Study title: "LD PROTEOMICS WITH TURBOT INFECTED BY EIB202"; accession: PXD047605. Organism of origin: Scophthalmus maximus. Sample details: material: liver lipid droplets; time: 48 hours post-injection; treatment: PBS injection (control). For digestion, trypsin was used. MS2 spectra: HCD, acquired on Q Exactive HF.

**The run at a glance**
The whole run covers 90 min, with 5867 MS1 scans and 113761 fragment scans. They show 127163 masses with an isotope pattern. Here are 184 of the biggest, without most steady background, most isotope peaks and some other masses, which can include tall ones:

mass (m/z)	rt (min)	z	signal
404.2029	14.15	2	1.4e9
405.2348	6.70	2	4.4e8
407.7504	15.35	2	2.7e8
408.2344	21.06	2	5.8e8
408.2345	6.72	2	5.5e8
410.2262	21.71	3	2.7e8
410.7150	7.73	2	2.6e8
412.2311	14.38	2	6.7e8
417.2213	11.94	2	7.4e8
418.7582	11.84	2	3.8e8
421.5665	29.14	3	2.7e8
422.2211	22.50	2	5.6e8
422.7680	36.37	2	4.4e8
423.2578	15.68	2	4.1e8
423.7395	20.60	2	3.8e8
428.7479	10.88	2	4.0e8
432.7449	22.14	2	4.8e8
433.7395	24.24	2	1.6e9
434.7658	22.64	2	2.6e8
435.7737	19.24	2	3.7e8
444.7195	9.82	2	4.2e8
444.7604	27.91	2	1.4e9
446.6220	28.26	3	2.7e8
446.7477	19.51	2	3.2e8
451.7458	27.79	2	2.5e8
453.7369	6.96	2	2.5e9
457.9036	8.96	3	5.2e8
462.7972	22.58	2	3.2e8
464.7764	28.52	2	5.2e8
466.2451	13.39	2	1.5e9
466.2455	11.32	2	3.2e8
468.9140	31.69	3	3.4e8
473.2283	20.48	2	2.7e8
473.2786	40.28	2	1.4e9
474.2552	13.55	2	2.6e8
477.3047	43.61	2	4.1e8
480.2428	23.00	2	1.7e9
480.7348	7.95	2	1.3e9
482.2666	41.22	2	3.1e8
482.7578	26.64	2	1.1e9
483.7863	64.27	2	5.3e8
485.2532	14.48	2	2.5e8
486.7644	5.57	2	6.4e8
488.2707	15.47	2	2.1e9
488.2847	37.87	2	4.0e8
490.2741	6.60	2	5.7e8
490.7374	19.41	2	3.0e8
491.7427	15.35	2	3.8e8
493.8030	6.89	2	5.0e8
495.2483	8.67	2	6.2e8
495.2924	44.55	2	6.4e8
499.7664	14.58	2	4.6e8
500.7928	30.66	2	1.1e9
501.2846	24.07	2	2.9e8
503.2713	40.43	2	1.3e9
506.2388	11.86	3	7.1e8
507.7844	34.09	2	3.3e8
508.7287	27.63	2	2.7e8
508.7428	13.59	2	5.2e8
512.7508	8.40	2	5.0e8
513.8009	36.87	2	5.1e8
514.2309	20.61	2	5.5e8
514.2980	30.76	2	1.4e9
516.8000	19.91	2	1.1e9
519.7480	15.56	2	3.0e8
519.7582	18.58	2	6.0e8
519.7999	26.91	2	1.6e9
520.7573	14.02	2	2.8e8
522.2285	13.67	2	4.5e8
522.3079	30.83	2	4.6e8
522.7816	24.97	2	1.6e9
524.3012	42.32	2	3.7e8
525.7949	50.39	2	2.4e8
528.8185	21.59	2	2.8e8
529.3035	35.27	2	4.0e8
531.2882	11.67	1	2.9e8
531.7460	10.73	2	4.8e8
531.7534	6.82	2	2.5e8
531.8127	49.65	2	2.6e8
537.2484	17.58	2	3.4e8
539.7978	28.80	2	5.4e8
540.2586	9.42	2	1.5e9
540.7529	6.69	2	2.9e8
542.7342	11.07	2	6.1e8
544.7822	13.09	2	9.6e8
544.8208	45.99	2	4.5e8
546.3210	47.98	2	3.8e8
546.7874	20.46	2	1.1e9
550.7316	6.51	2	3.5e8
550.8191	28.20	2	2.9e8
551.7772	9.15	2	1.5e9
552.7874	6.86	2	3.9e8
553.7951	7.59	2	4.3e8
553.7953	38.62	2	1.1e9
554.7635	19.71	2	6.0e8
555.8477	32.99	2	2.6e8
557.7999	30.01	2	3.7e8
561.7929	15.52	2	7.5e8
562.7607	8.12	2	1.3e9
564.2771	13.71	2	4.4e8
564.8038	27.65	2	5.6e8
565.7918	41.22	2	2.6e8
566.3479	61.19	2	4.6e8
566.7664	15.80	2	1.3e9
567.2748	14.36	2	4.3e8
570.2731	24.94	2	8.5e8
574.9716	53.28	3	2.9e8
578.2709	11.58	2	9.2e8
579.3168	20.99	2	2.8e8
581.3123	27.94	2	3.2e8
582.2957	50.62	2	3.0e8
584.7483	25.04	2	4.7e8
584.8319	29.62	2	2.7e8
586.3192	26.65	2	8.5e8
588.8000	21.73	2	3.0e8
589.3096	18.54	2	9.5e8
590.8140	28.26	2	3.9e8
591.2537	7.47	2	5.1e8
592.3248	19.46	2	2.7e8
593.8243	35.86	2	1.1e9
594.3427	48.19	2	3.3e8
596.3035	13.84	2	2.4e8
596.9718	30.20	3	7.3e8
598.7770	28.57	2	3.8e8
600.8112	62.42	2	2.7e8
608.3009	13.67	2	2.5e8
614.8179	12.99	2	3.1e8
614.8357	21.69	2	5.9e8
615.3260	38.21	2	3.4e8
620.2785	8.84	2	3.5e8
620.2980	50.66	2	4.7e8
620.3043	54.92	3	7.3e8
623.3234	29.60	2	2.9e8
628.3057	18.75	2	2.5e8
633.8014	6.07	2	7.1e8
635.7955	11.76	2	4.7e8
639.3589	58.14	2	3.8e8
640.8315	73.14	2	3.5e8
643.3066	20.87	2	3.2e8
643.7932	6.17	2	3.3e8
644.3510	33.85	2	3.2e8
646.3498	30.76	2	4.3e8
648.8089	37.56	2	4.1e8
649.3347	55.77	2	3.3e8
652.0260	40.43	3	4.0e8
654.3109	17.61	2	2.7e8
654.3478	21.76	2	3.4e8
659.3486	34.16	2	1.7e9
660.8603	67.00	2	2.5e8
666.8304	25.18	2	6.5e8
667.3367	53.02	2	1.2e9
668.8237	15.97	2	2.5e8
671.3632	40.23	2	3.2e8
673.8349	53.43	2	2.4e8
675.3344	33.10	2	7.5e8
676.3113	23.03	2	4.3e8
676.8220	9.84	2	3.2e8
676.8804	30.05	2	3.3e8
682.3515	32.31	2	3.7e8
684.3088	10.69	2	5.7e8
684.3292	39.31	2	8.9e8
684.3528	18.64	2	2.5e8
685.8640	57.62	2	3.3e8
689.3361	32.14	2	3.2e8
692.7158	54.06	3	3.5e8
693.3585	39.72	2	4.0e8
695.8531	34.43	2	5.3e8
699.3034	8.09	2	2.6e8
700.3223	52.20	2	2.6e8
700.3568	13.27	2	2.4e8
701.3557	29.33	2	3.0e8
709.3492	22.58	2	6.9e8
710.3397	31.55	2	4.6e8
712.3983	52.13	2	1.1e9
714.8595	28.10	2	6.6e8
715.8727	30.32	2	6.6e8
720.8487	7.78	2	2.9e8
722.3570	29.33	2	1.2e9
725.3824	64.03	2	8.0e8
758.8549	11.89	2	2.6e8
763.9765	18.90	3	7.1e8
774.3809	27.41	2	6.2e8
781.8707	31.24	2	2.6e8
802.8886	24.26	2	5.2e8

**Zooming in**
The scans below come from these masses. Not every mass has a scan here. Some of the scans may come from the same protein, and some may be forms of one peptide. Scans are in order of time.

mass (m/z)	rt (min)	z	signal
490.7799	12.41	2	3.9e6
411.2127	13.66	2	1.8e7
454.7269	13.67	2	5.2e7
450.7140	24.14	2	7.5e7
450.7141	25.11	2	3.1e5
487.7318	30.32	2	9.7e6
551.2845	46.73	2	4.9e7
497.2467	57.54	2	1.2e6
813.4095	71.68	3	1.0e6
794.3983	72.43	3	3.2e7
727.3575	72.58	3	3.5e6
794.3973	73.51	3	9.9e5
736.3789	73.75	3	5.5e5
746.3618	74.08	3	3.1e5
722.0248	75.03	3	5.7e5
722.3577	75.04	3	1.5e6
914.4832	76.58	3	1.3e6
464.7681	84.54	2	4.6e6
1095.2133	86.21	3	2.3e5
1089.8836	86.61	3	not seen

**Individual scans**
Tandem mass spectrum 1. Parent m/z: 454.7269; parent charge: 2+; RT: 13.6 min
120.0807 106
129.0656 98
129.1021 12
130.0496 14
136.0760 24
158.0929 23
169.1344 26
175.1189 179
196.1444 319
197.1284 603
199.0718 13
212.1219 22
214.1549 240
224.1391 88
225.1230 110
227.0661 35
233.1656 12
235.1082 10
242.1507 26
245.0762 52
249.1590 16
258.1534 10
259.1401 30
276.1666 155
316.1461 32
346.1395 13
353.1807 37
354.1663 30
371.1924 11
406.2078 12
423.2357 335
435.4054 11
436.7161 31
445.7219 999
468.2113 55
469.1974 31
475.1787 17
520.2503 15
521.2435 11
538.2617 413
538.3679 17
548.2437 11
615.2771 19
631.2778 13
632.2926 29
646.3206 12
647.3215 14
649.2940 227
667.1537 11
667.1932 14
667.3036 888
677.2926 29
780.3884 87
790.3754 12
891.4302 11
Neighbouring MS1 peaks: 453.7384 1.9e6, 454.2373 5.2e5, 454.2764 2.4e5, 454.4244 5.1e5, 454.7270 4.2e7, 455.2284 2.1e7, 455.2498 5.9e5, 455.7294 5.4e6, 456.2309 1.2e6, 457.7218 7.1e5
Call: QIEDFTR (confident, 99%)
Peak assignments: 175.12 = y1 +R; 276.17 = y2 +T; 423.24 = y3 +F; 538.26 = y4 +D; 667.30 = y5 +E; 780.39 = y6 +I; 242.15 = b2 +QI; 371.19 = b3 +E; 158.09 = y1-NH3; 258.15 = y2-H2O; 259.14 = y2-NH3; 406.21 = y3-NH3; 520.25 = y4-H2O; 649.29 = y5-H2O; 224.14 = b2-H2O; 225.12 = b2-NH3; 353.18 = b3-H2O; 354.17 = b3-NH3; 468.21 = b4-H2O; 469.20 = b4-NH3; 615.28 = b5-H2O; 214.15 = a2; 445.72 = precursor-H2O^2; 227.07 = int(ED-H2O); 245.08 = int(ED); 120.08 = F immonium

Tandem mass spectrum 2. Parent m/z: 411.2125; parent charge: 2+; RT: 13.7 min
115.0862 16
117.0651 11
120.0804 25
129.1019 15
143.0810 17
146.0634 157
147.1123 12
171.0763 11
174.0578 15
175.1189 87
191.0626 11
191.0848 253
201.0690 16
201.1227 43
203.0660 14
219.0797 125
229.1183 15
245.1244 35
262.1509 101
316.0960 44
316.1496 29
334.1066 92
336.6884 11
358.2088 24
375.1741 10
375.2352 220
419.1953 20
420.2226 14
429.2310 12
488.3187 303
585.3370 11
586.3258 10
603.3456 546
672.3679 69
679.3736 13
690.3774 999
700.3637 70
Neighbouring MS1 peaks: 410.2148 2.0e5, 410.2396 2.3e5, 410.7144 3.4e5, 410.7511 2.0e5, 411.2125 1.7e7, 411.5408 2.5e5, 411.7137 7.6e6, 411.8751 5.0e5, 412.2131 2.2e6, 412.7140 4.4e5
Call: MSDIISR (confident, 98%)
Peak assignments: 175.12 = y1 +R; 262.15 = y2 +S; 375.24 = y3 +I; 488.32 = y4 +I; 603.35 = y5 +D; 690.38 = y6 +S; 219.08 = b2 +MS; 334.11 = b3 +D; 245.12 = y2-NH3; 358.21 = y3-NH3; 585.34 = y5-H2O; 672.37 = y6-H2O; 336.69 = y6-H2O^2; 201.07 = b2-H2O; 316.10 = b3-H2O; 191.08 = a2; 201.12 = int(IS); 203.07 = int(SD); 229.12 = int(DI); 316.15 = int(SDI); 429.23 = int(SDII)

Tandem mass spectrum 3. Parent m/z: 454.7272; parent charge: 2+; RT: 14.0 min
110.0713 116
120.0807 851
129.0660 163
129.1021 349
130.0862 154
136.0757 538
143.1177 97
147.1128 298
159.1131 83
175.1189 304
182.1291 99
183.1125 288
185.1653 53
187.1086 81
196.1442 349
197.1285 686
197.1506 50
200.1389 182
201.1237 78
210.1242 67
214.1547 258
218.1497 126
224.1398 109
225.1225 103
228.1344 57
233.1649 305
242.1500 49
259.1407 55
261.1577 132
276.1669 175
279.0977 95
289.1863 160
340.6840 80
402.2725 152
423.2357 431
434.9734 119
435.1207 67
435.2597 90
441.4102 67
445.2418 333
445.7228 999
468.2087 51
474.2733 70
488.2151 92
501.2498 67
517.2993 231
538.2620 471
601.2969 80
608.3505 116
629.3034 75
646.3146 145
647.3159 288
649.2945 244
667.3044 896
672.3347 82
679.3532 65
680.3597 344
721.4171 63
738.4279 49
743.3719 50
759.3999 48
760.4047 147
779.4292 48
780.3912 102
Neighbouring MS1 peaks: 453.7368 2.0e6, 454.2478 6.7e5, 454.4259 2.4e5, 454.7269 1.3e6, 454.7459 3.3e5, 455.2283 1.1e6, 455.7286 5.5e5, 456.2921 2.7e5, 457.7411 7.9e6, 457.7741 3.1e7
The same precursor as scan 1 and at about the same time. Recurring here: scan 1's b2, y1, y2, y3, y4, y5 and y6.
Call: QIEDFTR (confident, 99%)
Peak assignments: 175.12 = y1 +R; 276.17 = y2 +T; 423.24 = y3 +F; 538.26 = y4 +D; 667.30 = y5 +E; 780.39 = y6 +I; 242.15 = b2 +QI; 259.14 = y2-NH3; 649.29 = y5-H2O; 224.14 = b2-H2O; 225.12 = b2-NH3; 468.21 = b4-H2O; 214.15 = a2; 445.72 = precursor-H2O^2; 120.08 = F immonium
Another precursor seems to contribute: QVYDIAAK [z=2] - 147.11 = y1; 218.15 = y2; 228.13 = b2; 289.19 = y3; 402.27 = y4; 517.30 = y5; 680.36 = y6; 779.43 = y7

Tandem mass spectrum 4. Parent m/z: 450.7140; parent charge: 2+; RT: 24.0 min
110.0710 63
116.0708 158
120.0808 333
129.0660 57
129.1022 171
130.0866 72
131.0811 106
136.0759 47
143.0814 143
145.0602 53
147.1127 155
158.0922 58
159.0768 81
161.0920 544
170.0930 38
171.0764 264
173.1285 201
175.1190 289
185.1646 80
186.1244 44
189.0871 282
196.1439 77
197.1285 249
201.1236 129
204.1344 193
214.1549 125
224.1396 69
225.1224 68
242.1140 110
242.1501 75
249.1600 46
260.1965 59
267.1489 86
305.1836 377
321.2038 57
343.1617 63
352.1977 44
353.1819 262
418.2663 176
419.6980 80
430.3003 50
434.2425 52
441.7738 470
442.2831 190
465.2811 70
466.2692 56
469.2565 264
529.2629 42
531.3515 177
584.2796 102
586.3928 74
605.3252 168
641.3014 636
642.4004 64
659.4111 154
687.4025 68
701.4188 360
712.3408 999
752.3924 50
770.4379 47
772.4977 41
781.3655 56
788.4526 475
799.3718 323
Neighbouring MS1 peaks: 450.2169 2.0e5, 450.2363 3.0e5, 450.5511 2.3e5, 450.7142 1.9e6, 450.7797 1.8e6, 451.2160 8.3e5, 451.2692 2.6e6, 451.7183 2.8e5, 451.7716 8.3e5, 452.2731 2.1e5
Call: TSAGDFFR (confident, 99%)
Peak assignments: 175.12 = y1 +R; 469.26 = y3 +FF; 584.28 = y4 +D; 641.30 = y5 +G; 712.34 = y6 +A; 799.37 = y7 +S; 189.09 = b2 +TS; 158.09 = y1-NH3; 781.37 = y7-H2O; 171.08 = b2-H2O; 242.11 = b3-H2O; 161.09 = a2; 129.07 = int(AG); 131.08 = int(SA-CO); 159.08 = int(SA); 120.08 = F immonium

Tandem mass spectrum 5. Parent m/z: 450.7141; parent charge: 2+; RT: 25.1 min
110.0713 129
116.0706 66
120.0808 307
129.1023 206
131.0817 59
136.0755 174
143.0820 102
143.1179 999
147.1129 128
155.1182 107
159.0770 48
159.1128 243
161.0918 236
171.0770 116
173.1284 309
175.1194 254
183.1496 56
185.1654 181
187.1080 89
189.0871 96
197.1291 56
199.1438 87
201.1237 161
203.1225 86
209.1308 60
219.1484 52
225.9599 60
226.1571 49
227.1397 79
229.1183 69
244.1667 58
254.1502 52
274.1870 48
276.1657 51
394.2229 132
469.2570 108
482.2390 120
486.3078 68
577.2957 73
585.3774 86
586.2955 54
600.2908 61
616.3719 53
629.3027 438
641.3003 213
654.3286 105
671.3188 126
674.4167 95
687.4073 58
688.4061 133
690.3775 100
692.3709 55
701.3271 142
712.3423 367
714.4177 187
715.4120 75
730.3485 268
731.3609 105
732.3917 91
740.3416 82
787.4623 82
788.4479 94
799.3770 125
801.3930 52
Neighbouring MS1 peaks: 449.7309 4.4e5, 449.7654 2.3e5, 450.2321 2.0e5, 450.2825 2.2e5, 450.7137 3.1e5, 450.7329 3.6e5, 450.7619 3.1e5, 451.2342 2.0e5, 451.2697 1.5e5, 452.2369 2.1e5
Same precursor as scan 4. Shared peaks include that scan's b2, y1, y3, y5, y6 and y7.
Call: TSAGDFFR (confident, 98%)
Peak assignments: 175.12 = y1 +R; 469.26 = y3 +FF; 641.30 = y5 +GD; 712.34 = y6 +A; 799.38 = y7 +S; 189.09 = b2 +TS; 171.08 = b2-H2O; 161.09 = a2; 120.08 = F immonium

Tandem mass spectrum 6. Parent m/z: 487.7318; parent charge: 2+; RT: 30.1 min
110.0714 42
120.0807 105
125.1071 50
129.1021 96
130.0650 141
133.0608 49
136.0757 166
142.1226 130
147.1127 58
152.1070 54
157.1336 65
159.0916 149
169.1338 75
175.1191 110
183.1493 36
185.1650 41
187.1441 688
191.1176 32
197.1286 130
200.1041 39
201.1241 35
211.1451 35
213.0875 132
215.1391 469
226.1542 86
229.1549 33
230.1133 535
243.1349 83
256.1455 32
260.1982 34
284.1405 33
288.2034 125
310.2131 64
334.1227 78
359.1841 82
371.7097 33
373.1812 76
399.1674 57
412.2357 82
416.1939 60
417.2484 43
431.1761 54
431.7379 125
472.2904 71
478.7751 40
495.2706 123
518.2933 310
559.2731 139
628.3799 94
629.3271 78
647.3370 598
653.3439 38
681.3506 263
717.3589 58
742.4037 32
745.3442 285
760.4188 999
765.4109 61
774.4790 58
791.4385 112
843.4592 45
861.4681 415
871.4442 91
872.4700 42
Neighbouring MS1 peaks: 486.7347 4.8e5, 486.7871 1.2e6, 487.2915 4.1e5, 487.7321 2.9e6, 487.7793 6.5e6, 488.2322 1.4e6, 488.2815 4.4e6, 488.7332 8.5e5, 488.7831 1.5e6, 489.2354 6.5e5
Call: KPWM(+15.99)WPN (confident, 98%)
Peak assignments: 133.06 = y1 +N; 230.11 = y2 +P; 416.19 = y3 +W; 226.15 = b2 +KP; 412.24 = b3 +W; 559.27 = b4 +M(+15.99); 745.34 = b5 +W; 373.18 = b5^2; 213.09 = y2-NH3; 399.17 = y3-NH3; 495.27 = b4-CH4SO; 681.35 = b5-CH4SO; 717.36 = a5; 159.09 = W immonium

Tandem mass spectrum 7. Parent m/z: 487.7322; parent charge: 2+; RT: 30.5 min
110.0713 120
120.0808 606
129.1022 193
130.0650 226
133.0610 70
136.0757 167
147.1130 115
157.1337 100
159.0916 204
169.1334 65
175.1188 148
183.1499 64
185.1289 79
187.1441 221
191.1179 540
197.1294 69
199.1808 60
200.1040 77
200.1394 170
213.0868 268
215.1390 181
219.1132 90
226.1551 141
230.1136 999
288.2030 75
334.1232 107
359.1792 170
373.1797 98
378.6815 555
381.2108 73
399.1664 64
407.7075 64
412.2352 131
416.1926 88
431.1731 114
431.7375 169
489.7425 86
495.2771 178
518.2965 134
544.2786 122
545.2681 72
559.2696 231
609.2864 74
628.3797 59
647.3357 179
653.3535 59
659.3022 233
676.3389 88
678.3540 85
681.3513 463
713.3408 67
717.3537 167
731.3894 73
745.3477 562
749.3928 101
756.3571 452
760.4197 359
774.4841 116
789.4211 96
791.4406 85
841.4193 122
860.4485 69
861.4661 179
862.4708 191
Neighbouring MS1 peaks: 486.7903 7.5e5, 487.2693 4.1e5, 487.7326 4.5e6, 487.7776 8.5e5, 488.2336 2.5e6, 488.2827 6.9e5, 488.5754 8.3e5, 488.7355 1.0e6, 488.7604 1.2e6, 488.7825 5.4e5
Same precursor as scan 6 and at about the same time. Shared peaks include scan 6's b2, b3, b4, b5, b5^2, y1, y2 and y3.
Call: KPWM(+15.99)WPN (confident, 98%)
Peak assignments: 133.06 = y1 +N; 230.11 = y2 +P; 416.19 = y3 +W; 226.16 = b2 +KP; 412.24 = b3 +W; 559.27 = b4 +M(+15.99); 745.35 = b5 +W; 373.18 = b5^2; 213.09 = y2-NH3; 399.17 = y3-NH3; 681.35 = b5-CH4SO; 717.35 = a5; 431.17 = int(PWM(+15.99)); 159.09 = W immonium

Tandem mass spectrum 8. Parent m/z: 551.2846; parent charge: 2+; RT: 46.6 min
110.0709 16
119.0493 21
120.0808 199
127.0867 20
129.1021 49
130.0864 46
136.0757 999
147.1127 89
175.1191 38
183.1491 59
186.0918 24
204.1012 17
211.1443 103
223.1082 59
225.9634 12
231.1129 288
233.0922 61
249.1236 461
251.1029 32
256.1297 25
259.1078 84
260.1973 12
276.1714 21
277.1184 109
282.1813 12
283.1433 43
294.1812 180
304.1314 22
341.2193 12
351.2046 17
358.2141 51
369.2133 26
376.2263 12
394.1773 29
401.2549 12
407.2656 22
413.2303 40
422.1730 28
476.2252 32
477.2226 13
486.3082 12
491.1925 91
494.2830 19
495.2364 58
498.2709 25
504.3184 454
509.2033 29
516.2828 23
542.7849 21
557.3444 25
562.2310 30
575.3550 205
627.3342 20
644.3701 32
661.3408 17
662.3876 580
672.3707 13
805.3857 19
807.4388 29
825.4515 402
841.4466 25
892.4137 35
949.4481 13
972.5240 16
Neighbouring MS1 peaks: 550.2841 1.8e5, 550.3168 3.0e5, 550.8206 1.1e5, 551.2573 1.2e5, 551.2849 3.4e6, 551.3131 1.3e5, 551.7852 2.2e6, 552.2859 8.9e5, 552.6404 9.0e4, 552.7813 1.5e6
Call: EFYSAPLFK (confident, 99%)
Peak assignments: 147.11 = y1 +K; 294.18 = y2 +F; 407.27 = y3 +L; 504.32 = y4 +P; 575.36 = y5 +A; 662.39 = y6 +S; 825.45 = y7 +Y; 413.23 = y7^2; 972.52 = y8 +F; 277.12 = b2 +EF; 129.10 = y1-H2O; 130.09 = y1-NH3; 276.17 = y2-H2O; 486.31 = y4-H2O; 807.44 = y7-H2O; 259.11 = b2-H2O; 422.17 = b3-H2O; 509.20 = b4-H2O; 249.12 = a2; 183.15 = int(PL-CO); 211.14 = int(PL); 223.11 = int(YS-CO); 233.09 = int(YS-H2O); 251.10 = int(YS); 256.13 = int(SAP); 282.18 = int(APL); 358.21 = int(PLF); 369.21 = int(SAPL); 120.08 = F immonium; 136.08 = Y immonium

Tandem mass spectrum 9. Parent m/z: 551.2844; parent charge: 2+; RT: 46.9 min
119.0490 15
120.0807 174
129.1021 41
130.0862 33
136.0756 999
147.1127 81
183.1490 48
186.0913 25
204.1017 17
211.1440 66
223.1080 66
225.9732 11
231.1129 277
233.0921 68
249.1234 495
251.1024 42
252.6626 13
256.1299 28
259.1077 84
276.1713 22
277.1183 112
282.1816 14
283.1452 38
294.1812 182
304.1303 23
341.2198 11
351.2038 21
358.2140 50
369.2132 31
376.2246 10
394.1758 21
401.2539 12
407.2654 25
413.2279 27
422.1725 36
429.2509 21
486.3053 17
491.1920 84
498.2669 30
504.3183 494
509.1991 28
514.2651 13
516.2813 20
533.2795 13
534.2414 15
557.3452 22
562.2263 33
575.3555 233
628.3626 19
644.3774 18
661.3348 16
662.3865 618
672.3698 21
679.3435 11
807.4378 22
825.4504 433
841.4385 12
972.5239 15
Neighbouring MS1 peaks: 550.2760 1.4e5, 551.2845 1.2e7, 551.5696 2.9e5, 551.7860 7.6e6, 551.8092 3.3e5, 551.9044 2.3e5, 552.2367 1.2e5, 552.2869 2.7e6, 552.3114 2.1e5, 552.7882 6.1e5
Same precursor as scan 8 and at about the same time. The peaks in common include that scan's y2, y3, y4, y5, y6, y7, y7^2 and y8.
Call: EFYSAPLFK (confident, 99%)
Peak assignments: 147.11 = y1 +K; 294.18 = y2 +F; 407.27 = y3 +L; 504.32 = y4 +P; 252.66 = y4^2; 575.36 = y5 +A; 662.39 = y6 +S; 825.45 = y7 +Y; 413.23 = y7^2; 972.52 = y8 +F; 277.12 = b2 +EF; 129.10 = y1-H2O; 130.09 = y1-NH3; 276.17 = y2-H2O; 486.31 = y4-H2O; 644.38 = y6-H2O; 807.44 = y7-H2O; 259.11 = b2-H2O; 422.17 = b3-H2O; 509.20 = b4-H2O; 249.12 = a2; 183.15 = int(PL-CO); 211.14 = int(PL); 223.11 = int(YS-CO); 233.09 = int(YS-H2O); 251.10 = int(YS); 256.13 = int(SAP); 282.18 = int(APL); 358.21 = int(PLF); 369.21 = int(SAPL); 429.25 = int(APLF); 120.08 = F immonium; 136.08 = Y immonium

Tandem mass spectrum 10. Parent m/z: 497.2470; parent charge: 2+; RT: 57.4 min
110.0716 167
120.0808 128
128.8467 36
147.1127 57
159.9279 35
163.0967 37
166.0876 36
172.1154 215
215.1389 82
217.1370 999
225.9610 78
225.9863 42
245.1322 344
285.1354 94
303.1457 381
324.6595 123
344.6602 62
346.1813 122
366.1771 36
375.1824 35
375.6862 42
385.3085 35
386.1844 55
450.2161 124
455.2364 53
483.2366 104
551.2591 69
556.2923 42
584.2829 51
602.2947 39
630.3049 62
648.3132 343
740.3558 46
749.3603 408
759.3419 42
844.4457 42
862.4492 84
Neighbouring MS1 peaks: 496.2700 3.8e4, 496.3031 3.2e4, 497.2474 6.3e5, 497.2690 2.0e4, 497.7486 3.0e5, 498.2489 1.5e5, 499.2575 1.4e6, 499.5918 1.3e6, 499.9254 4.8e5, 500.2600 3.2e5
Call: MLTPTFHF (confident, 99%)
Peak assignments: 166.09 = y1 +F; 303.15 = y2 +H; 450.22 = y3 +F; 551.26 = y4 +T; 648.31 = y5 +P; 324.66 = y5^2; 749.36 = y6 +T; 375.18 = y6^2; 862.45 = y7 +L; 245.13 = b2 +ML; 346.18 = b3 +T; 285.14 = y2-H2O; 630.30 = y5-H2O; 366.18 = y6-H2O^2; 844.45 = y7-H2O; 217.14 = a2; 215.14 = int(LT); 386.18 = int(TFH); 483.24 = int(PTFH); 110.07 = H immonium; 120.08 = F immonium

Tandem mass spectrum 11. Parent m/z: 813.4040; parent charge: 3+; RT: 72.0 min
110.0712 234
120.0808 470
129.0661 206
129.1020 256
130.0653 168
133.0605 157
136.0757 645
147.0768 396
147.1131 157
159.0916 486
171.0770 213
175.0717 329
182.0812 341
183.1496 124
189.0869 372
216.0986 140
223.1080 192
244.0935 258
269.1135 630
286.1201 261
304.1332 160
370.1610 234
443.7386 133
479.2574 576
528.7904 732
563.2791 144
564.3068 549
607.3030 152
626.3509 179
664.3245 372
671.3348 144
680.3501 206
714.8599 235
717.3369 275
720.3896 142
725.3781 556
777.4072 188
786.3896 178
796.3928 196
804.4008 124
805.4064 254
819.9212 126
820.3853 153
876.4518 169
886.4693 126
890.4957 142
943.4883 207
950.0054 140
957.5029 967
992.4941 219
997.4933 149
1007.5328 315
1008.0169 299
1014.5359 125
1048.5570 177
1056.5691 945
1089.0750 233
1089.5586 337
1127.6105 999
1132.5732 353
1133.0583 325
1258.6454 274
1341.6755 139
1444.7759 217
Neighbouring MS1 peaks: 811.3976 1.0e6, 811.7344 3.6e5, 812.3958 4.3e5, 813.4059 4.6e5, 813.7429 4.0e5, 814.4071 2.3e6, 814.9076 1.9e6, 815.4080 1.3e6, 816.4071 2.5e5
Call: SSSYDFLH(+57.02)PWLGTGLLTSTGNK (tentative, 60%); else something else (tentative, 40%)
Peak assignments: 147.11 = y1 +K; 607.30 = y6; 720.39 = y7 +L; 890.50 = y9 +GL; 1048.56 = y11 +GT; 1444.78 = y14 +PWL; 819.92 = y15^2 +H(+57.02); 950.01 = y17^2 +FL; 1007.53 = y18^2 +D; 1089.08 = y19^2 +Y; 1132.57 = y20^2 +S; 175.07 = b2 +SS; 129.10 = y1-H2O; 244.09 = b3-H2O; 147.08 = a2; 216.10 = int(GTG); 110.07 = H immonium; 120.08 = F immonium; 136.08 = Y immonium; 159.09 = W immonium

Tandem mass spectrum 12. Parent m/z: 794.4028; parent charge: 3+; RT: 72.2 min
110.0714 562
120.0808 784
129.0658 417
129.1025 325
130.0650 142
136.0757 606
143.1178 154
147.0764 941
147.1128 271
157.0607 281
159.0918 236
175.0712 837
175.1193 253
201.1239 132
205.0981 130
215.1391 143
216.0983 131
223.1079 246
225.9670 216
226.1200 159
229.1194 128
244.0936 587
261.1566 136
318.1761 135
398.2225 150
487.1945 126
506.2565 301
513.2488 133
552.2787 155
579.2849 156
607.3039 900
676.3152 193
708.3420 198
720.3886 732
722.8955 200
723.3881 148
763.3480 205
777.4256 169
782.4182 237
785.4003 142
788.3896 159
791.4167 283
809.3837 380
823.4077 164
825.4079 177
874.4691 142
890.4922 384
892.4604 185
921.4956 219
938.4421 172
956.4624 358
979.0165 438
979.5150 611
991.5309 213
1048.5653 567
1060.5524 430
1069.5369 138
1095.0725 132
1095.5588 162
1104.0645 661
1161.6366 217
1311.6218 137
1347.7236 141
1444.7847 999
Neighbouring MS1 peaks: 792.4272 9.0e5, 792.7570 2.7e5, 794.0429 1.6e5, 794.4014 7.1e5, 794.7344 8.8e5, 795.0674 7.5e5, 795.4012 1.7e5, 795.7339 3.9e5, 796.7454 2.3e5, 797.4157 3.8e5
Call: SSSYDFLHPWLGTGLLTSTGNK (fairly confident, 90%)
Peak assignments: 147.11 = y1 +K; 261.16 = y2 +N; 318.18 = y3 +G; 506.26 = y5 +ST; 607.30 = y6 +T; 720.39 = y7 +L; 890.49 = y9 +GL; 991.53 = y10 +T; 1048.57 = y11 +G; 1161.64 = y12 +L; 1347.72 = y13 +W; 1444.78 = y14 +P; 722.90 = y14^2; 791.42 = y15^2 +H; 921.50 = y17^2 +FL; 979.02 = y18^2 +D; 1060.55 = y19^2 +Y; 1104.06 = y20^2 +S; 175.07 = b2 +SS; 129.10 = y1-H2O; 782.42 = y15-H2O^2; 1095.07 = y20-H2O^2; 1095.56 = y20-NH3^2; 157.06 = b2-H2O; 244.09 = b3-H2O; 147.08 = a2; 788.39 = precursor-H2O^3; 215.14 = int(LT); 216.10 = int(GTG); 513.25 = int(DFLH); 110.07 = H immonium; 120.08 = F immonium; 136.08 = Y immonium; 159.09 = W immonium; 979.52 = y18^2+i

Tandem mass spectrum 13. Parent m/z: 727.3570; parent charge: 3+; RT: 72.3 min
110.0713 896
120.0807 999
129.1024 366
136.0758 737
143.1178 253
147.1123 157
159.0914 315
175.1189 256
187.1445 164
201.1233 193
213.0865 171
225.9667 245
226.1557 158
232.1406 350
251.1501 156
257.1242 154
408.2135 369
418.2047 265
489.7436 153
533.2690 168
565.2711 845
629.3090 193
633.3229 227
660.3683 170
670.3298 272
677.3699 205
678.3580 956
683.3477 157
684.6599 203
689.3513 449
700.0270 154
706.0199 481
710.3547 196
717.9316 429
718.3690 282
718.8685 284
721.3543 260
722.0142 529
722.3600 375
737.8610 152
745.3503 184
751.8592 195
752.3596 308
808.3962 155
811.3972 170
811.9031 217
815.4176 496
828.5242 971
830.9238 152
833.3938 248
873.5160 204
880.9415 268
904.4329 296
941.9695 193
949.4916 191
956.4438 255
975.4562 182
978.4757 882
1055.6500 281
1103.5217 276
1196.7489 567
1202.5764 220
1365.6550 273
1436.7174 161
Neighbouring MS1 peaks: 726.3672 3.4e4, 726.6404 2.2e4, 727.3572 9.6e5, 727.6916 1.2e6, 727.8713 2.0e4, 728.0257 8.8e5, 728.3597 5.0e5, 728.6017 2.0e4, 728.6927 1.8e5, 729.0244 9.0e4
Call: KPWM(+15.99)WPNFVYHLFGEGR (confident, 99%)
Peak assignments: 175.12 = y1 +R; 232.14 = y2 +G; 418.20 = y4 +GE; 565.27 = y5 +F; 678.36 = y6 +L; 815.42 = y7 +H; 408.21 = y7^2; 978.48 = y8 +Y; 489.74 = y8^2; 718.37 = y12^2; 811.40 = y13^2 +W; 684.66 = y16^3 +PWM(+15.99); 226.16 = b2 +KP; 745.35 = b5 +WM(+15.99)W; 956.44 = b7 +PN; 1103.52 = b8 +F; 1202.58 = b9 +V; 1365.66 = b10 +Y; 751.86 = b11^2 +H; 808.40 = b12^2 +L; 706.02 = precursor-CH4SO^3; 721.35 = precursor-H2O^3; 251.15 = int(HL); 110.07 = H immonium; 120.08 = F immonium; 136.08 = Y immonium; 159.09 = W immonium; 718.87 = y12^2+i; 752.36 = b11^2+i; 811.90 = y13^2+i

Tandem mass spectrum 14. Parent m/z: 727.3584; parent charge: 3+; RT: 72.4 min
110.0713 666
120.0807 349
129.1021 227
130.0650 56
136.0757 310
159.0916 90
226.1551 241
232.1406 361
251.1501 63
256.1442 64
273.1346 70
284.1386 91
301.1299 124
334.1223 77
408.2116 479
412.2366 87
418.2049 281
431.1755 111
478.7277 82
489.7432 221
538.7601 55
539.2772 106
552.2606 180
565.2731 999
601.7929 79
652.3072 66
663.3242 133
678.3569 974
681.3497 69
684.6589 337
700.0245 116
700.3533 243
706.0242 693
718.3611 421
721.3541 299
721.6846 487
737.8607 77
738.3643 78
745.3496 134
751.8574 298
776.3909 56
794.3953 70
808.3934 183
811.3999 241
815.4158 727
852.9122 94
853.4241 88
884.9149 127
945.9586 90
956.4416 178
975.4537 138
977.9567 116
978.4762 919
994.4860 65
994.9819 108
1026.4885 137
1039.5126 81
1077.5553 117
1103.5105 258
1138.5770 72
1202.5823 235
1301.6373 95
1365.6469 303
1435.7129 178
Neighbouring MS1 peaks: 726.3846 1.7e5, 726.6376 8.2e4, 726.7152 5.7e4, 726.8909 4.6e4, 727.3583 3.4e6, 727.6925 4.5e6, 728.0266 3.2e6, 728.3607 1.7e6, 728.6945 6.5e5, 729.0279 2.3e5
Same precursor as scan 13 and at about the same time. Shared peaks include scan 13's y6, y7, y7^2, y8, y8^2, y12^2, y13^2 and y16^3.
Call: KPWM(+15.99)WPNFVYHLFGEGR (confident, 99%)
Peak assignments: 232.14 = y2 +GR; 418.20 = y4 +GE; 565.27 = y5 +F; 678.36 = y6 +L; 815.42 = y7 +H; 408.21 = y7^2; 978.48 = y8 +Y; 489.74 = y8^2; 1077.56 = y9 +V; 539.28 = y9^2; 1435.71 = y12 +PNF; 718.36 = y12^2; 811.40 = y13^2 +W; 884.91 = y14^2 +M(+15.99); 977.96 = y15^2 +W; 652.31 = y15^3; 1026.49 = y16^2 +P; 684.66 = y16^3; 226.16 = b2 +KP; 412.24 = b3 +W; 745.35 = b5 +M(+15.99)W; 956.44 = b7 +PN; 478.73 = b7^2; 1103.51 = b8 +F; 552.26 = b8^2; 1202.58 = b9 +V; 601.79 = b9^2; 1365.65 = b10 +Y; 751.86 = b11^2 +H; 808.39 = b12^2 +L; 852.91 = y14-CH4SO^2; 945.96 = y15-CH4SO^2; 994.49 = y16-CH4SO^2; 681.35 = b5-CH4SO; 1039.51 = b8-CH4SO; 1138.58 = b9-CH4SO; 706.02 = precursor-CH4SO^3; 721.35 = precursor-H2O^3; 721.68 = precursor-NH3^3; 251.15 = int(HL); 256.14 = int(PW-CO); 273.13 = int(YH-CO); 284.14 = int(PW); 301.13 = int(YH); 334.12 = int(WM(+15.99)); 431.18 = int(PWM(+15.99)); 110.07 = H immonium; 120.08 = F immonium; 136.08 = Y immonium; 159.09 = W immonium; 994.98 = y16-CH4SO^2+i

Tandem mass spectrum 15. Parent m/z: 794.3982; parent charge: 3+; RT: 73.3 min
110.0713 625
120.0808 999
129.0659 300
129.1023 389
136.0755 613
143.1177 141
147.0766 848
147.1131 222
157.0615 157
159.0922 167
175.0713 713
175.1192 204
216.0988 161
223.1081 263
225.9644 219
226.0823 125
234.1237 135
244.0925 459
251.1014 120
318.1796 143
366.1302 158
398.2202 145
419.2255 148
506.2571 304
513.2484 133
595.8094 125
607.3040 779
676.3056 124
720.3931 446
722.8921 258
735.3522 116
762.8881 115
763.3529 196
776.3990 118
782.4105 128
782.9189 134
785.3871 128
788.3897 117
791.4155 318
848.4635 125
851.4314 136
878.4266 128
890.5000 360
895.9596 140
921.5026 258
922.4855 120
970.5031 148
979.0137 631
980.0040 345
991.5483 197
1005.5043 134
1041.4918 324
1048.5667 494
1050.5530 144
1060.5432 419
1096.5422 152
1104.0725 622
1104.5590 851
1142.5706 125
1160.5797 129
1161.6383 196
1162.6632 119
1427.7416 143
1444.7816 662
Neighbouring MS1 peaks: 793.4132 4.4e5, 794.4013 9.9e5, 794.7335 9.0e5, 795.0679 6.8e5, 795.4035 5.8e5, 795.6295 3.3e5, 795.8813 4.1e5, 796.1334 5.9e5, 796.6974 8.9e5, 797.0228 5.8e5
Same precursor as scan 12. The peaks in common include scan 12's y12, y14, y14^2, y15^2, y17^2, y18^2, y19^2 and y20^2.
Call: SSSYDFLHPWLGTGLLTSTGNK (confident, 99%)
Peak assignments: 147.11 = y1 +K; 318.18 = y3 +GN; 419.23 = y4 +T; 506.26 = y5 +S; 607.30 = y6 +T; 720.39 = y7 +L; 890.50 = y9 +GL; 991.55 = y10 +T; 1048.57 = y11 +G; 1161.64 = y12 +L; 1444.78 = y14 +PW; 722.89 = y14^2; 791.42 = y15^2 +H; 921.50 = y17^2 +FL; 979.01 = y18^2 +D; 1060.54 = y19^2 +Y; 1104.07 = y20^2 +S; 175.07 = b2 +SS; 129.10 = y1-H2O; 1427.74 = y14-NH3; 782.41 = y15-H2O^2; 782.92 = y15-NH3^2; 970.50 = y18-NH3^2; 157.06 = b2-H2O; 244.09 = b3-H2O; 147.08 = a2; 788.39 = precursor-H2O^3; 216.10 = int(GTG); 223.11 = int(SY-CO); 251.10 = int(SY); 366.13 = int(SYD); 398.22 = int(FLH); 513.25 = int(DFLH); 110.07 = H immonium; 120.08 = F immonium; 136.08 = Y immonium; 159.09 = W immonium

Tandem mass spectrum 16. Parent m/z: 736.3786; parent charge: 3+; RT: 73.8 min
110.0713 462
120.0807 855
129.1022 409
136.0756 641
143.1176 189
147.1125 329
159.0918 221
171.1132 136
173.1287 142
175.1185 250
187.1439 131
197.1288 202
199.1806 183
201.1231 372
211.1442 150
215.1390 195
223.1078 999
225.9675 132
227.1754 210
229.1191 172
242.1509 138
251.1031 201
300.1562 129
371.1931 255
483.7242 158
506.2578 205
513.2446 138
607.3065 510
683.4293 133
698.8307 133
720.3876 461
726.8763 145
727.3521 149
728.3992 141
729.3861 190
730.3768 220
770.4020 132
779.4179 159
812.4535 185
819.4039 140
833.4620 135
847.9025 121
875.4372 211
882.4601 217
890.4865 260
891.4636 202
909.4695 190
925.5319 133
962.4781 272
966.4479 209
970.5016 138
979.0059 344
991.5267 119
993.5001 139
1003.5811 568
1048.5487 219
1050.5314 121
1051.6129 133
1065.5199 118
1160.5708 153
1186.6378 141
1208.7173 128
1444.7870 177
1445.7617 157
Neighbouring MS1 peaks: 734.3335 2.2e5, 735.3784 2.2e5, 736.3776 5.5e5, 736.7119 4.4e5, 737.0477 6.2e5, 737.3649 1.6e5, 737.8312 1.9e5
Relative to scan 15, this peptide measures about 174.06 Da lighter. Recurring here: that scan's y5, y6, y7, y9, y10, y11, y14 and y18^2.
Call: SYDFLHPWLGTGLLTSTGNK (confident, 99%)
Peak assignments: 147.11 = y1 +K; 506.26 = y5; 607.31 = y6 +T; 720.39 = y7 +L; 833.46 = y8 +L; 890.49 = y9 +G; 991.53 = y10 +T; 1048.55 = y11 +G; 1444.79 = y14 +PWL; 979.01 = y18^2; 251.10 = b2 +SY; 129.10 = y1-H2O; 970.50 = y18-NH3^2; 223.11 = a2; 730.38 = precursor-H2O^3; 143.12 = int(LG-CO); 171.11 = int(LG); 187.14 = int(LT-CO); 197.13 = int(LT-H2O); 199.18 = int(LL-CO); 215.14 = int(LT); 227.18 = int(LL); 513.24 = int(DFLH); 110.07 = H immonium; 120.08 = F immonium; 136.08 = Y immonium; 159.09 = W immonium

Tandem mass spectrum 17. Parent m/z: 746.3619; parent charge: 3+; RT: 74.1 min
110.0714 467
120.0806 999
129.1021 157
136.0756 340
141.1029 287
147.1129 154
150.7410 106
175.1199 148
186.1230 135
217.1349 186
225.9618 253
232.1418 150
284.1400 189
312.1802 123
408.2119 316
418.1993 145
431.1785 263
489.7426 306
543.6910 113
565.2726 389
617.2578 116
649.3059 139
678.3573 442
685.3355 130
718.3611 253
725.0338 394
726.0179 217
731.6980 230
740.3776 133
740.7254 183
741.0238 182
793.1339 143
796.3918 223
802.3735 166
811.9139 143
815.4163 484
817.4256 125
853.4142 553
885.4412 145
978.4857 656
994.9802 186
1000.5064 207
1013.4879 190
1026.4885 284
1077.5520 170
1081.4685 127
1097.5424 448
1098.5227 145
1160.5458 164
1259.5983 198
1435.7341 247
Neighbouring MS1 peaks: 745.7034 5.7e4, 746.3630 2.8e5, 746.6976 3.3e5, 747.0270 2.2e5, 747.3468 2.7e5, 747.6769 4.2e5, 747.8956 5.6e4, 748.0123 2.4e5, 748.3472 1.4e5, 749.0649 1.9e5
Relative to scan 14, the neutral mass is about 57.01 Da heavier. Recurring here: scan 14's y7, y7^2, y8, y8^2, y9, y12, y12^2 and y16^2. Shifted by that mass: scan 14's b5 to 802.37, b8 to 1160.55, b9 to 1259.60.
Call: (+57.02)-KPWM(+15.99)WPNFVYHLFGEGR (tentative, 60%); else K(+57.02)PWM(+15.99)WPNFVYHLFGEGR (doubtful, 25%); else something else (doubtful, 15%)
Peak assignments, taking the likeliest candidate: 175.12 = y1 +R; 232.14 = y2 +G; 418.20 = y4 +GE; 565.27 = y5 +F; 678.36 = y6 +L; 815.42 = y7 +H; 408.21 = y7^2; 978.49 = y8 +Y; 489.74 = y8^2; 1077.55 = y9 +V; 1435.73 = y12 +PNF; 718.36 = y12^2; 1026.49 = y16^2; 186.12 = b1 +(+57.02)-K; 802.37 = b5; 1160.55 = b8 +PNF; 1259.60 = b9 +V; 994.98 = b15-NH3^2; 725.03 = precursor-CH4SO^3; 284.14 = int(PW); 431.18 = int(PWM(+15.99)); 617.26 = int(PWM(+15.99)W); 110.07 = H immonium; 120.08 = F immonium; 136.08 = Y immonium

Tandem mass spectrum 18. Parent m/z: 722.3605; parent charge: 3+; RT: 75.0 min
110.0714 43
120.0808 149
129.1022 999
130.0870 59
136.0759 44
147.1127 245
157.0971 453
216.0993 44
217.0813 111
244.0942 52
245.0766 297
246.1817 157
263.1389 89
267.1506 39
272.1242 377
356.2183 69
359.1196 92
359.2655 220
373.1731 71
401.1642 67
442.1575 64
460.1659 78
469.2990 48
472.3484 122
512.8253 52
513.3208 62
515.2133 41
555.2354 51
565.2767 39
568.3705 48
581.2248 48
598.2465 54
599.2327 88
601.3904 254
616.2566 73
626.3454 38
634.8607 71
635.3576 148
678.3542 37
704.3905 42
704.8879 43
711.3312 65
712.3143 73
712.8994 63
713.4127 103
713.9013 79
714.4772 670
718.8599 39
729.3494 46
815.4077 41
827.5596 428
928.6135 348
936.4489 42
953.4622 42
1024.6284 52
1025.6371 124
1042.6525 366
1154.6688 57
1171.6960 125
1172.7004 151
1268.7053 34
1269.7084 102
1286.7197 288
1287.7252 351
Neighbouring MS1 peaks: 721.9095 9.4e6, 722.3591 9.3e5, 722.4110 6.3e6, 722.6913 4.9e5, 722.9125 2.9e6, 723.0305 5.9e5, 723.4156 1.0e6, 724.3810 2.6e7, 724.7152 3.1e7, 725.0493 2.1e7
Call: no peptide assigned

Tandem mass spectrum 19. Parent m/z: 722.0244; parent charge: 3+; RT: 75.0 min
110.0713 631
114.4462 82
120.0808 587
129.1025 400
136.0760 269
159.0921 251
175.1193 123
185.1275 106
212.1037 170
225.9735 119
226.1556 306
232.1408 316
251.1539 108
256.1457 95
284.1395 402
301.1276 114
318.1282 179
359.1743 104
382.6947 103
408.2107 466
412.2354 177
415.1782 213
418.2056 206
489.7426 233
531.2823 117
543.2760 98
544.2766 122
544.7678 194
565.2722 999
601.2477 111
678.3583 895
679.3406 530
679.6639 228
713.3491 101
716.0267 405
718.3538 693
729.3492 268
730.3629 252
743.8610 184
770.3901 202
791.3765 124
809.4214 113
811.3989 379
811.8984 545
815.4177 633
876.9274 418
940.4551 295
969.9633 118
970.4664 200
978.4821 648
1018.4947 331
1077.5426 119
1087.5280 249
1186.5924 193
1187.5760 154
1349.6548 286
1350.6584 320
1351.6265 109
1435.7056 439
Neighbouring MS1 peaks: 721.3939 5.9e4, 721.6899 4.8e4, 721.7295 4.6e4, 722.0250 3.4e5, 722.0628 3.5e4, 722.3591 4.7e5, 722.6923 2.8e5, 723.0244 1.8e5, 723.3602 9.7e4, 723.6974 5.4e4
Relative to scan 13, this peptide measures about 16.00 Da lighter. Shared peaks include scan 13's y5, y6, y7, y7^2, y8, y8^2, y12^2 and y13^2. Moved by the same mass: scan 13's b5 to 729.35, b7 to 940.46, b8 to 1087.53, b9 to 1186.59, b10 to 1349.65.
Call: KPWMWPNFVYHLFGEGR (confident, 99%)
Peak assignments: 175.12 = y1 +R; 232.14 = y2 +G; 418.21 = y4 +GE; 565.27 = y5 +F; 678.36 = y6 +L; 815.42 = y7 +H; 408.21 = y7^2; 978.48 = y8 +Y; 489.74 = y8^2; 1077.54 = y9 +V; 1435.71 = y12 +PNF; 718.35 = y12^2; 811.40 = y13^2 +W; 876.93 = y14^2 +M; 969.96 = y15^2 +W; 1018.49 = y16^2 +P; 226.16 = b2 +KP; 412.24 = b3 +W; 543.28 = b4 +M; 729.35 = b5 +W; 940.46 = b7 +PN; 1087.53 = b8 +F; 1186.59 = b9 +V; 1349.65 = b10 +Y; 743.86 = b11^2 +H; 716.03 = precursor-H2O^3; 212.10 = int(PN); 256.15 = int(PW-CO); 284.14 = int(PW); 301.13 = int(YH); 318.13 = int(WM); 359.17 = int(PNF); 415.18 = int(PWM); 110.07 = H immonium; 120.08 = F immonium; 136.08 = Y immonium; 159.09 = W immonium; 811.90 = y13^2+i; 970.47 = y15^2+i; 1350.66 = b10+i

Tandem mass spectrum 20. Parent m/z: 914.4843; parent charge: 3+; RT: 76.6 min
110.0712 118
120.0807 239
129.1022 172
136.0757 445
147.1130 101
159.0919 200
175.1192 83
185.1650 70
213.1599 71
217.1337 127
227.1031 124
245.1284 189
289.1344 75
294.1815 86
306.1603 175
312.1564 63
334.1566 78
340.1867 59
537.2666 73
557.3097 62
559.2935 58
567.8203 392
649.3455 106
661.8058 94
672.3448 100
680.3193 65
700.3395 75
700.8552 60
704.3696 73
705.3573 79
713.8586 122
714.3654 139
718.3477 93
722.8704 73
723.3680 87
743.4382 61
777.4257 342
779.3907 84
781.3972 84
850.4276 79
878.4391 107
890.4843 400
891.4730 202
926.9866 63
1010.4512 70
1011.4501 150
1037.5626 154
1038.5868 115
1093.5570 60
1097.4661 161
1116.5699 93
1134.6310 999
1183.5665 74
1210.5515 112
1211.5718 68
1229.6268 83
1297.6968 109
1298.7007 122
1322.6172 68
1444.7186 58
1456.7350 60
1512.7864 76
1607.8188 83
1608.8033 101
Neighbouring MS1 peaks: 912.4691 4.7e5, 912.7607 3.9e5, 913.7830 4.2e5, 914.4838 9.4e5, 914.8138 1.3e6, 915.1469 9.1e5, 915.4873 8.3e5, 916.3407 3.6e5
Call: WFAM(+15.99)KPIPELGGTYPFIGNALQFK (fairly confident, 90%)
Peak assignments: 147.11 = y1 +K; 294.18 = y2 +F; 777.43 = y7; 1134.63 = y10 +PFI; 567.82 = y10^2; 1297.70 = y11 +Y; 649.35 = y11^2; 1512.79 = y14 +GGT; 334.16 = b2 +WF; 680.32 = b5 +AM(+15.99)K; 1116.57 = b9; 1229.63 = b10 +L; 672.34 = b12^2 +GG; 1444.72 = b13 +T; 722.87 = b13^2; 129.10 = y1-H2O; 713.86 = b13-H2O^2; 714.37 = b13-NH3^2; 306.16 = a2; 217.13 = int(PF-CO); 227.10 = int(PE); 245.13 = int(PF); 340.19 = int(IPE); 120.08 = F immonium; 136.08 = Y immonium; 159.09 = W immonium; 723.37 = b13^2+i; 1298.70 = y11+i

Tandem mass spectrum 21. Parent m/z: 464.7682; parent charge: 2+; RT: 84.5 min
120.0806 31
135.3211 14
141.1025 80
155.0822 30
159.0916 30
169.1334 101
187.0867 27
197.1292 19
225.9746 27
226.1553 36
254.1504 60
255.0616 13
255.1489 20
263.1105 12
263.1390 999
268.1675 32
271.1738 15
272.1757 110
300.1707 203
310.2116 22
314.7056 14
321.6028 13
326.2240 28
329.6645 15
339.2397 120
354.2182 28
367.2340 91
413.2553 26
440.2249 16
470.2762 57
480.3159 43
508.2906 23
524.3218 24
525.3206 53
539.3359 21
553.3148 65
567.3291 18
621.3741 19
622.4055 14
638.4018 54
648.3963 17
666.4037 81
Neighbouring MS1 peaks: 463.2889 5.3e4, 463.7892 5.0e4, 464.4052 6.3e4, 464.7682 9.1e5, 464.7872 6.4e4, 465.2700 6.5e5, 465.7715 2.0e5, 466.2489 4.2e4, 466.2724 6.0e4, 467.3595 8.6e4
Call: LWIGPVPF (fairly confident, 95%)
Peak assignments: 263.14 = y2 +PF; 300.17 = b2 +LW; 413.26 = b3 +I; 470.28 = b4 +G; 567.33 = b5 +P; 666.40 = b6 +V; 272.18 = a2; 539.34 = a5; 638.40 = a6; 155.08 = int(GP); 169.13 = int(PV-CO); 197.13 = int(PV); 254.15 = int(GPV); 268.17 = int(IGP); 367.23 = int(IGPV); 120.08 = F immonium; 159.09 = W immonium

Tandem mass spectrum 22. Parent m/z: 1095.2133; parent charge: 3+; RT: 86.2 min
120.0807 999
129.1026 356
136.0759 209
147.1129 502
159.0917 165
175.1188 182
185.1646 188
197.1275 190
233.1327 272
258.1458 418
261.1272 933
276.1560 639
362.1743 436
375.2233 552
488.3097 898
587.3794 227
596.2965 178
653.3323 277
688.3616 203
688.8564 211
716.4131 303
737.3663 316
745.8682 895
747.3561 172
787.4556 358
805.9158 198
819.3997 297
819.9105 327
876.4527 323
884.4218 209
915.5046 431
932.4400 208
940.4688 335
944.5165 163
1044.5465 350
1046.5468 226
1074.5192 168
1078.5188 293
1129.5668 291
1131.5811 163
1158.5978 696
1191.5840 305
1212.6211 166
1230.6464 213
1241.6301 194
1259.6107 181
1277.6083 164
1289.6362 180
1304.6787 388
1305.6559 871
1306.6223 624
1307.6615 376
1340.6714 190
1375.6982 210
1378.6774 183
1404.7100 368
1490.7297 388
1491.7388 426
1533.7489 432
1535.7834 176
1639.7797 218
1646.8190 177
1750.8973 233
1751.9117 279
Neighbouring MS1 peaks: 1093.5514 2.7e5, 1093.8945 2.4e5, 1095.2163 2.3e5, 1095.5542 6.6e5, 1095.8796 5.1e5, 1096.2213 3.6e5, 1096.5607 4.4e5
Call: M(+15.99)LTPTFHFSILADFLEVM(+15.99)NEQAEVLVEK (confident, 99%)
Peak assignments: 147.11 = y1 +K; 276.16 = y2 +E; 375.22 = y3 +V; 488.31 = y4 +L; 587.38 = y5 +V; 716.41 = y6 +E; 787.46 = y7 +A; 915.50 = y8 +Q; 1044.55 = y9 +E; 1158.60 = y10 +N; 1305.66 = y11 +M(+15.99); 653.33 = y11^2; 1404.71 = y12 +V; 1533.75 = y13 +E; 1646.82 = y14 +L; 261.13 = b2 +M(+15.99)L; 362.17 = b3 +T; 1078.52 = b9; 1191.58 = b10 +I; 596.30 = b10^2; 1304.68 = b11 +L; 1375.70 = b12 +A; 688.36 = b12^2; 1490.73 = b13 +D; 745.87 = b13^2; 819.40 = b14^2 +F; 1750.90 = b15 +L; 940.47 = b16^2 +E; 129.10 = y1-H2O; 258.15 = y2-H2O; 1241.63 = y11-CH4SO; 197.13 = b2-CH4SO; 233.13 = a2; 120.08 = F immonium; 1491.74 = b13+i; 1751.91 = b15+i

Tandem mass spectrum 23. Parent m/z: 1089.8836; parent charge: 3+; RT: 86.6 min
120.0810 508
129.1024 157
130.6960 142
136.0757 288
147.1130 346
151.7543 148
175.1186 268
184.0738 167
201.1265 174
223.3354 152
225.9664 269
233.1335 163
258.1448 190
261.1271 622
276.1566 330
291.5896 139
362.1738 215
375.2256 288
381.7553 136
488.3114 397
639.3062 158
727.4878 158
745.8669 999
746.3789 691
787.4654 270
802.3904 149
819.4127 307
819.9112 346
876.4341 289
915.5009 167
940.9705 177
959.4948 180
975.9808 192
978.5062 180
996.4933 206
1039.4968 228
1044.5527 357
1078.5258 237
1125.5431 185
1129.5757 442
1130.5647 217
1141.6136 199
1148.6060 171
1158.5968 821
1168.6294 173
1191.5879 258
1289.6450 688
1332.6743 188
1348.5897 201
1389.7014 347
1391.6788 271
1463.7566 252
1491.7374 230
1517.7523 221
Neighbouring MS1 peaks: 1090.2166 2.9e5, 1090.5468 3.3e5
Compared with scan 22, this peptide measures about 15.99 Da lighter. Recurring here: scan 22's y1, y2, y3, y4, y7, y8, y9 and y10. Moved by the same mass: that scan's y11 to 1289.65, y13 to 1517.75.
Call: M(+15.99)LTPTFHFSILADFLEVMNEQAEVLVEK (confident, 99%)
Peak assignments: 147.11 = y1 +K; 276.16 = y2 +E; 375.23 = y3 +V; 488.31 = y4 +L; 787.47 = y7 +AEV; 915.50 = y8 +Q; 1044.55 = y9 +E; 1158.60 = y10 +N; 1289.65 = y11 +M; 1517.75 = y13 +EV; 261.13 = b2 +M(+15.99)L; 362.17 = b3 +T; 1191.59 = b10; 745.87 = b13^2 +LAD; 819.41 = b14^2 +F; 129.10 = y1-H2O; 258.14 = y2-H2O; 1130.56 = y20-NH3^2; 233.13 = a2; 120.08 = F immonium; 819.91 = b14^2+i

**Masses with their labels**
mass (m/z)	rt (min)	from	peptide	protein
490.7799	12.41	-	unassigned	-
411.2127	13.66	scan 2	MSDIISR	aromatase (A0A2U9BMZ4)
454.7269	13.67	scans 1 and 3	QIEDFTR	aromatase (A0A2U9BMZ4)
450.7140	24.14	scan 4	TSAGDFFR	aromatase (A0A2U9BMZ4)
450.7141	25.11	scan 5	TSAGDFFR	aromatase (A0A2U9BMZ4)
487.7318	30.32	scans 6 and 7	KPWM(+15.99)WPN	aromatase (A0A2U9BMZ4)
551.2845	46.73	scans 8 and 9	EFYSAPLFK	aromatase (A0A2U9BMZ4)
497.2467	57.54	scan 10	MLTPTFHF	aromatase (A0A2U9BMZ4)
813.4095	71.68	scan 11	SSSYDFLH(+57.02)PWLGTGLLTSTGNK (uncertain)	aromatase (A0A2U9BMZ4), if the peptide is right
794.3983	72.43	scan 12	SSSYDFLHPWLGTGLLTSTGNK	aromatase (A0A2U9BMZ4)
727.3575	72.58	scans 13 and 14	KPWM(+15.99)WPNFVYHLFGEGR	aromatase (A0A2U9BMZ4)
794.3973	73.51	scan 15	SSSYDFLHPWLGTGLLTSTGNK	aromatase (A0A2U9BMZ4)
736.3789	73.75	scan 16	SYDFLHPWLGTGLLTSTGNK	aromatase (A0A2U9BMZ4)
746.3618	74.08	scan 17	(+57.02)-KPWM(+15.99)WPNFVYHLFGEGR (site uncertain)	aromatase (A0A2U9BMZ4)
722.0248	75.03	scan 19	KPWMWPNFVYHLFGEGR	aromatase (A0A2U9BMZ4)
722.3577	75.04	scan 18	unassigned	-
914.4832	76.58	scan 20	WFAM(+15.99)KPIPELGGTYPFIGNALQFK	aromatase (A0A2U9BMZ4)
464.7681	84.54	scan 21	LWIGPVPF	aromatase (A0A2U9BMZ4)
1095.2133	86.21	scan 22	M(+15.99)LTPTFHFSILADFLEVM(+15.99)NEQAEVLVEK	aromatase (A0A2U9BMZ4)
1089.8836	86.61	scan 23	M(+15.99)LTPTFHFSILADFLEVMNEQAEVLVEK	aromatase (A0A2U9BMZ4)

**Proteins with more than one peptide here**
- Scans 1, 2, 3, 4, 5, 6, 7, 8, 9, 10, 12, 13, 14, 15, 16, 17, 19, 20, 21, 22 and 23: 12 peptides of aromatase (SMAX5B_011491, A0A2U9BMZ4). These scans cover residues 37-92, 114-135, 142-169, 219-225 and 229-245 of its 540 residues. Scan 11 may belong here too.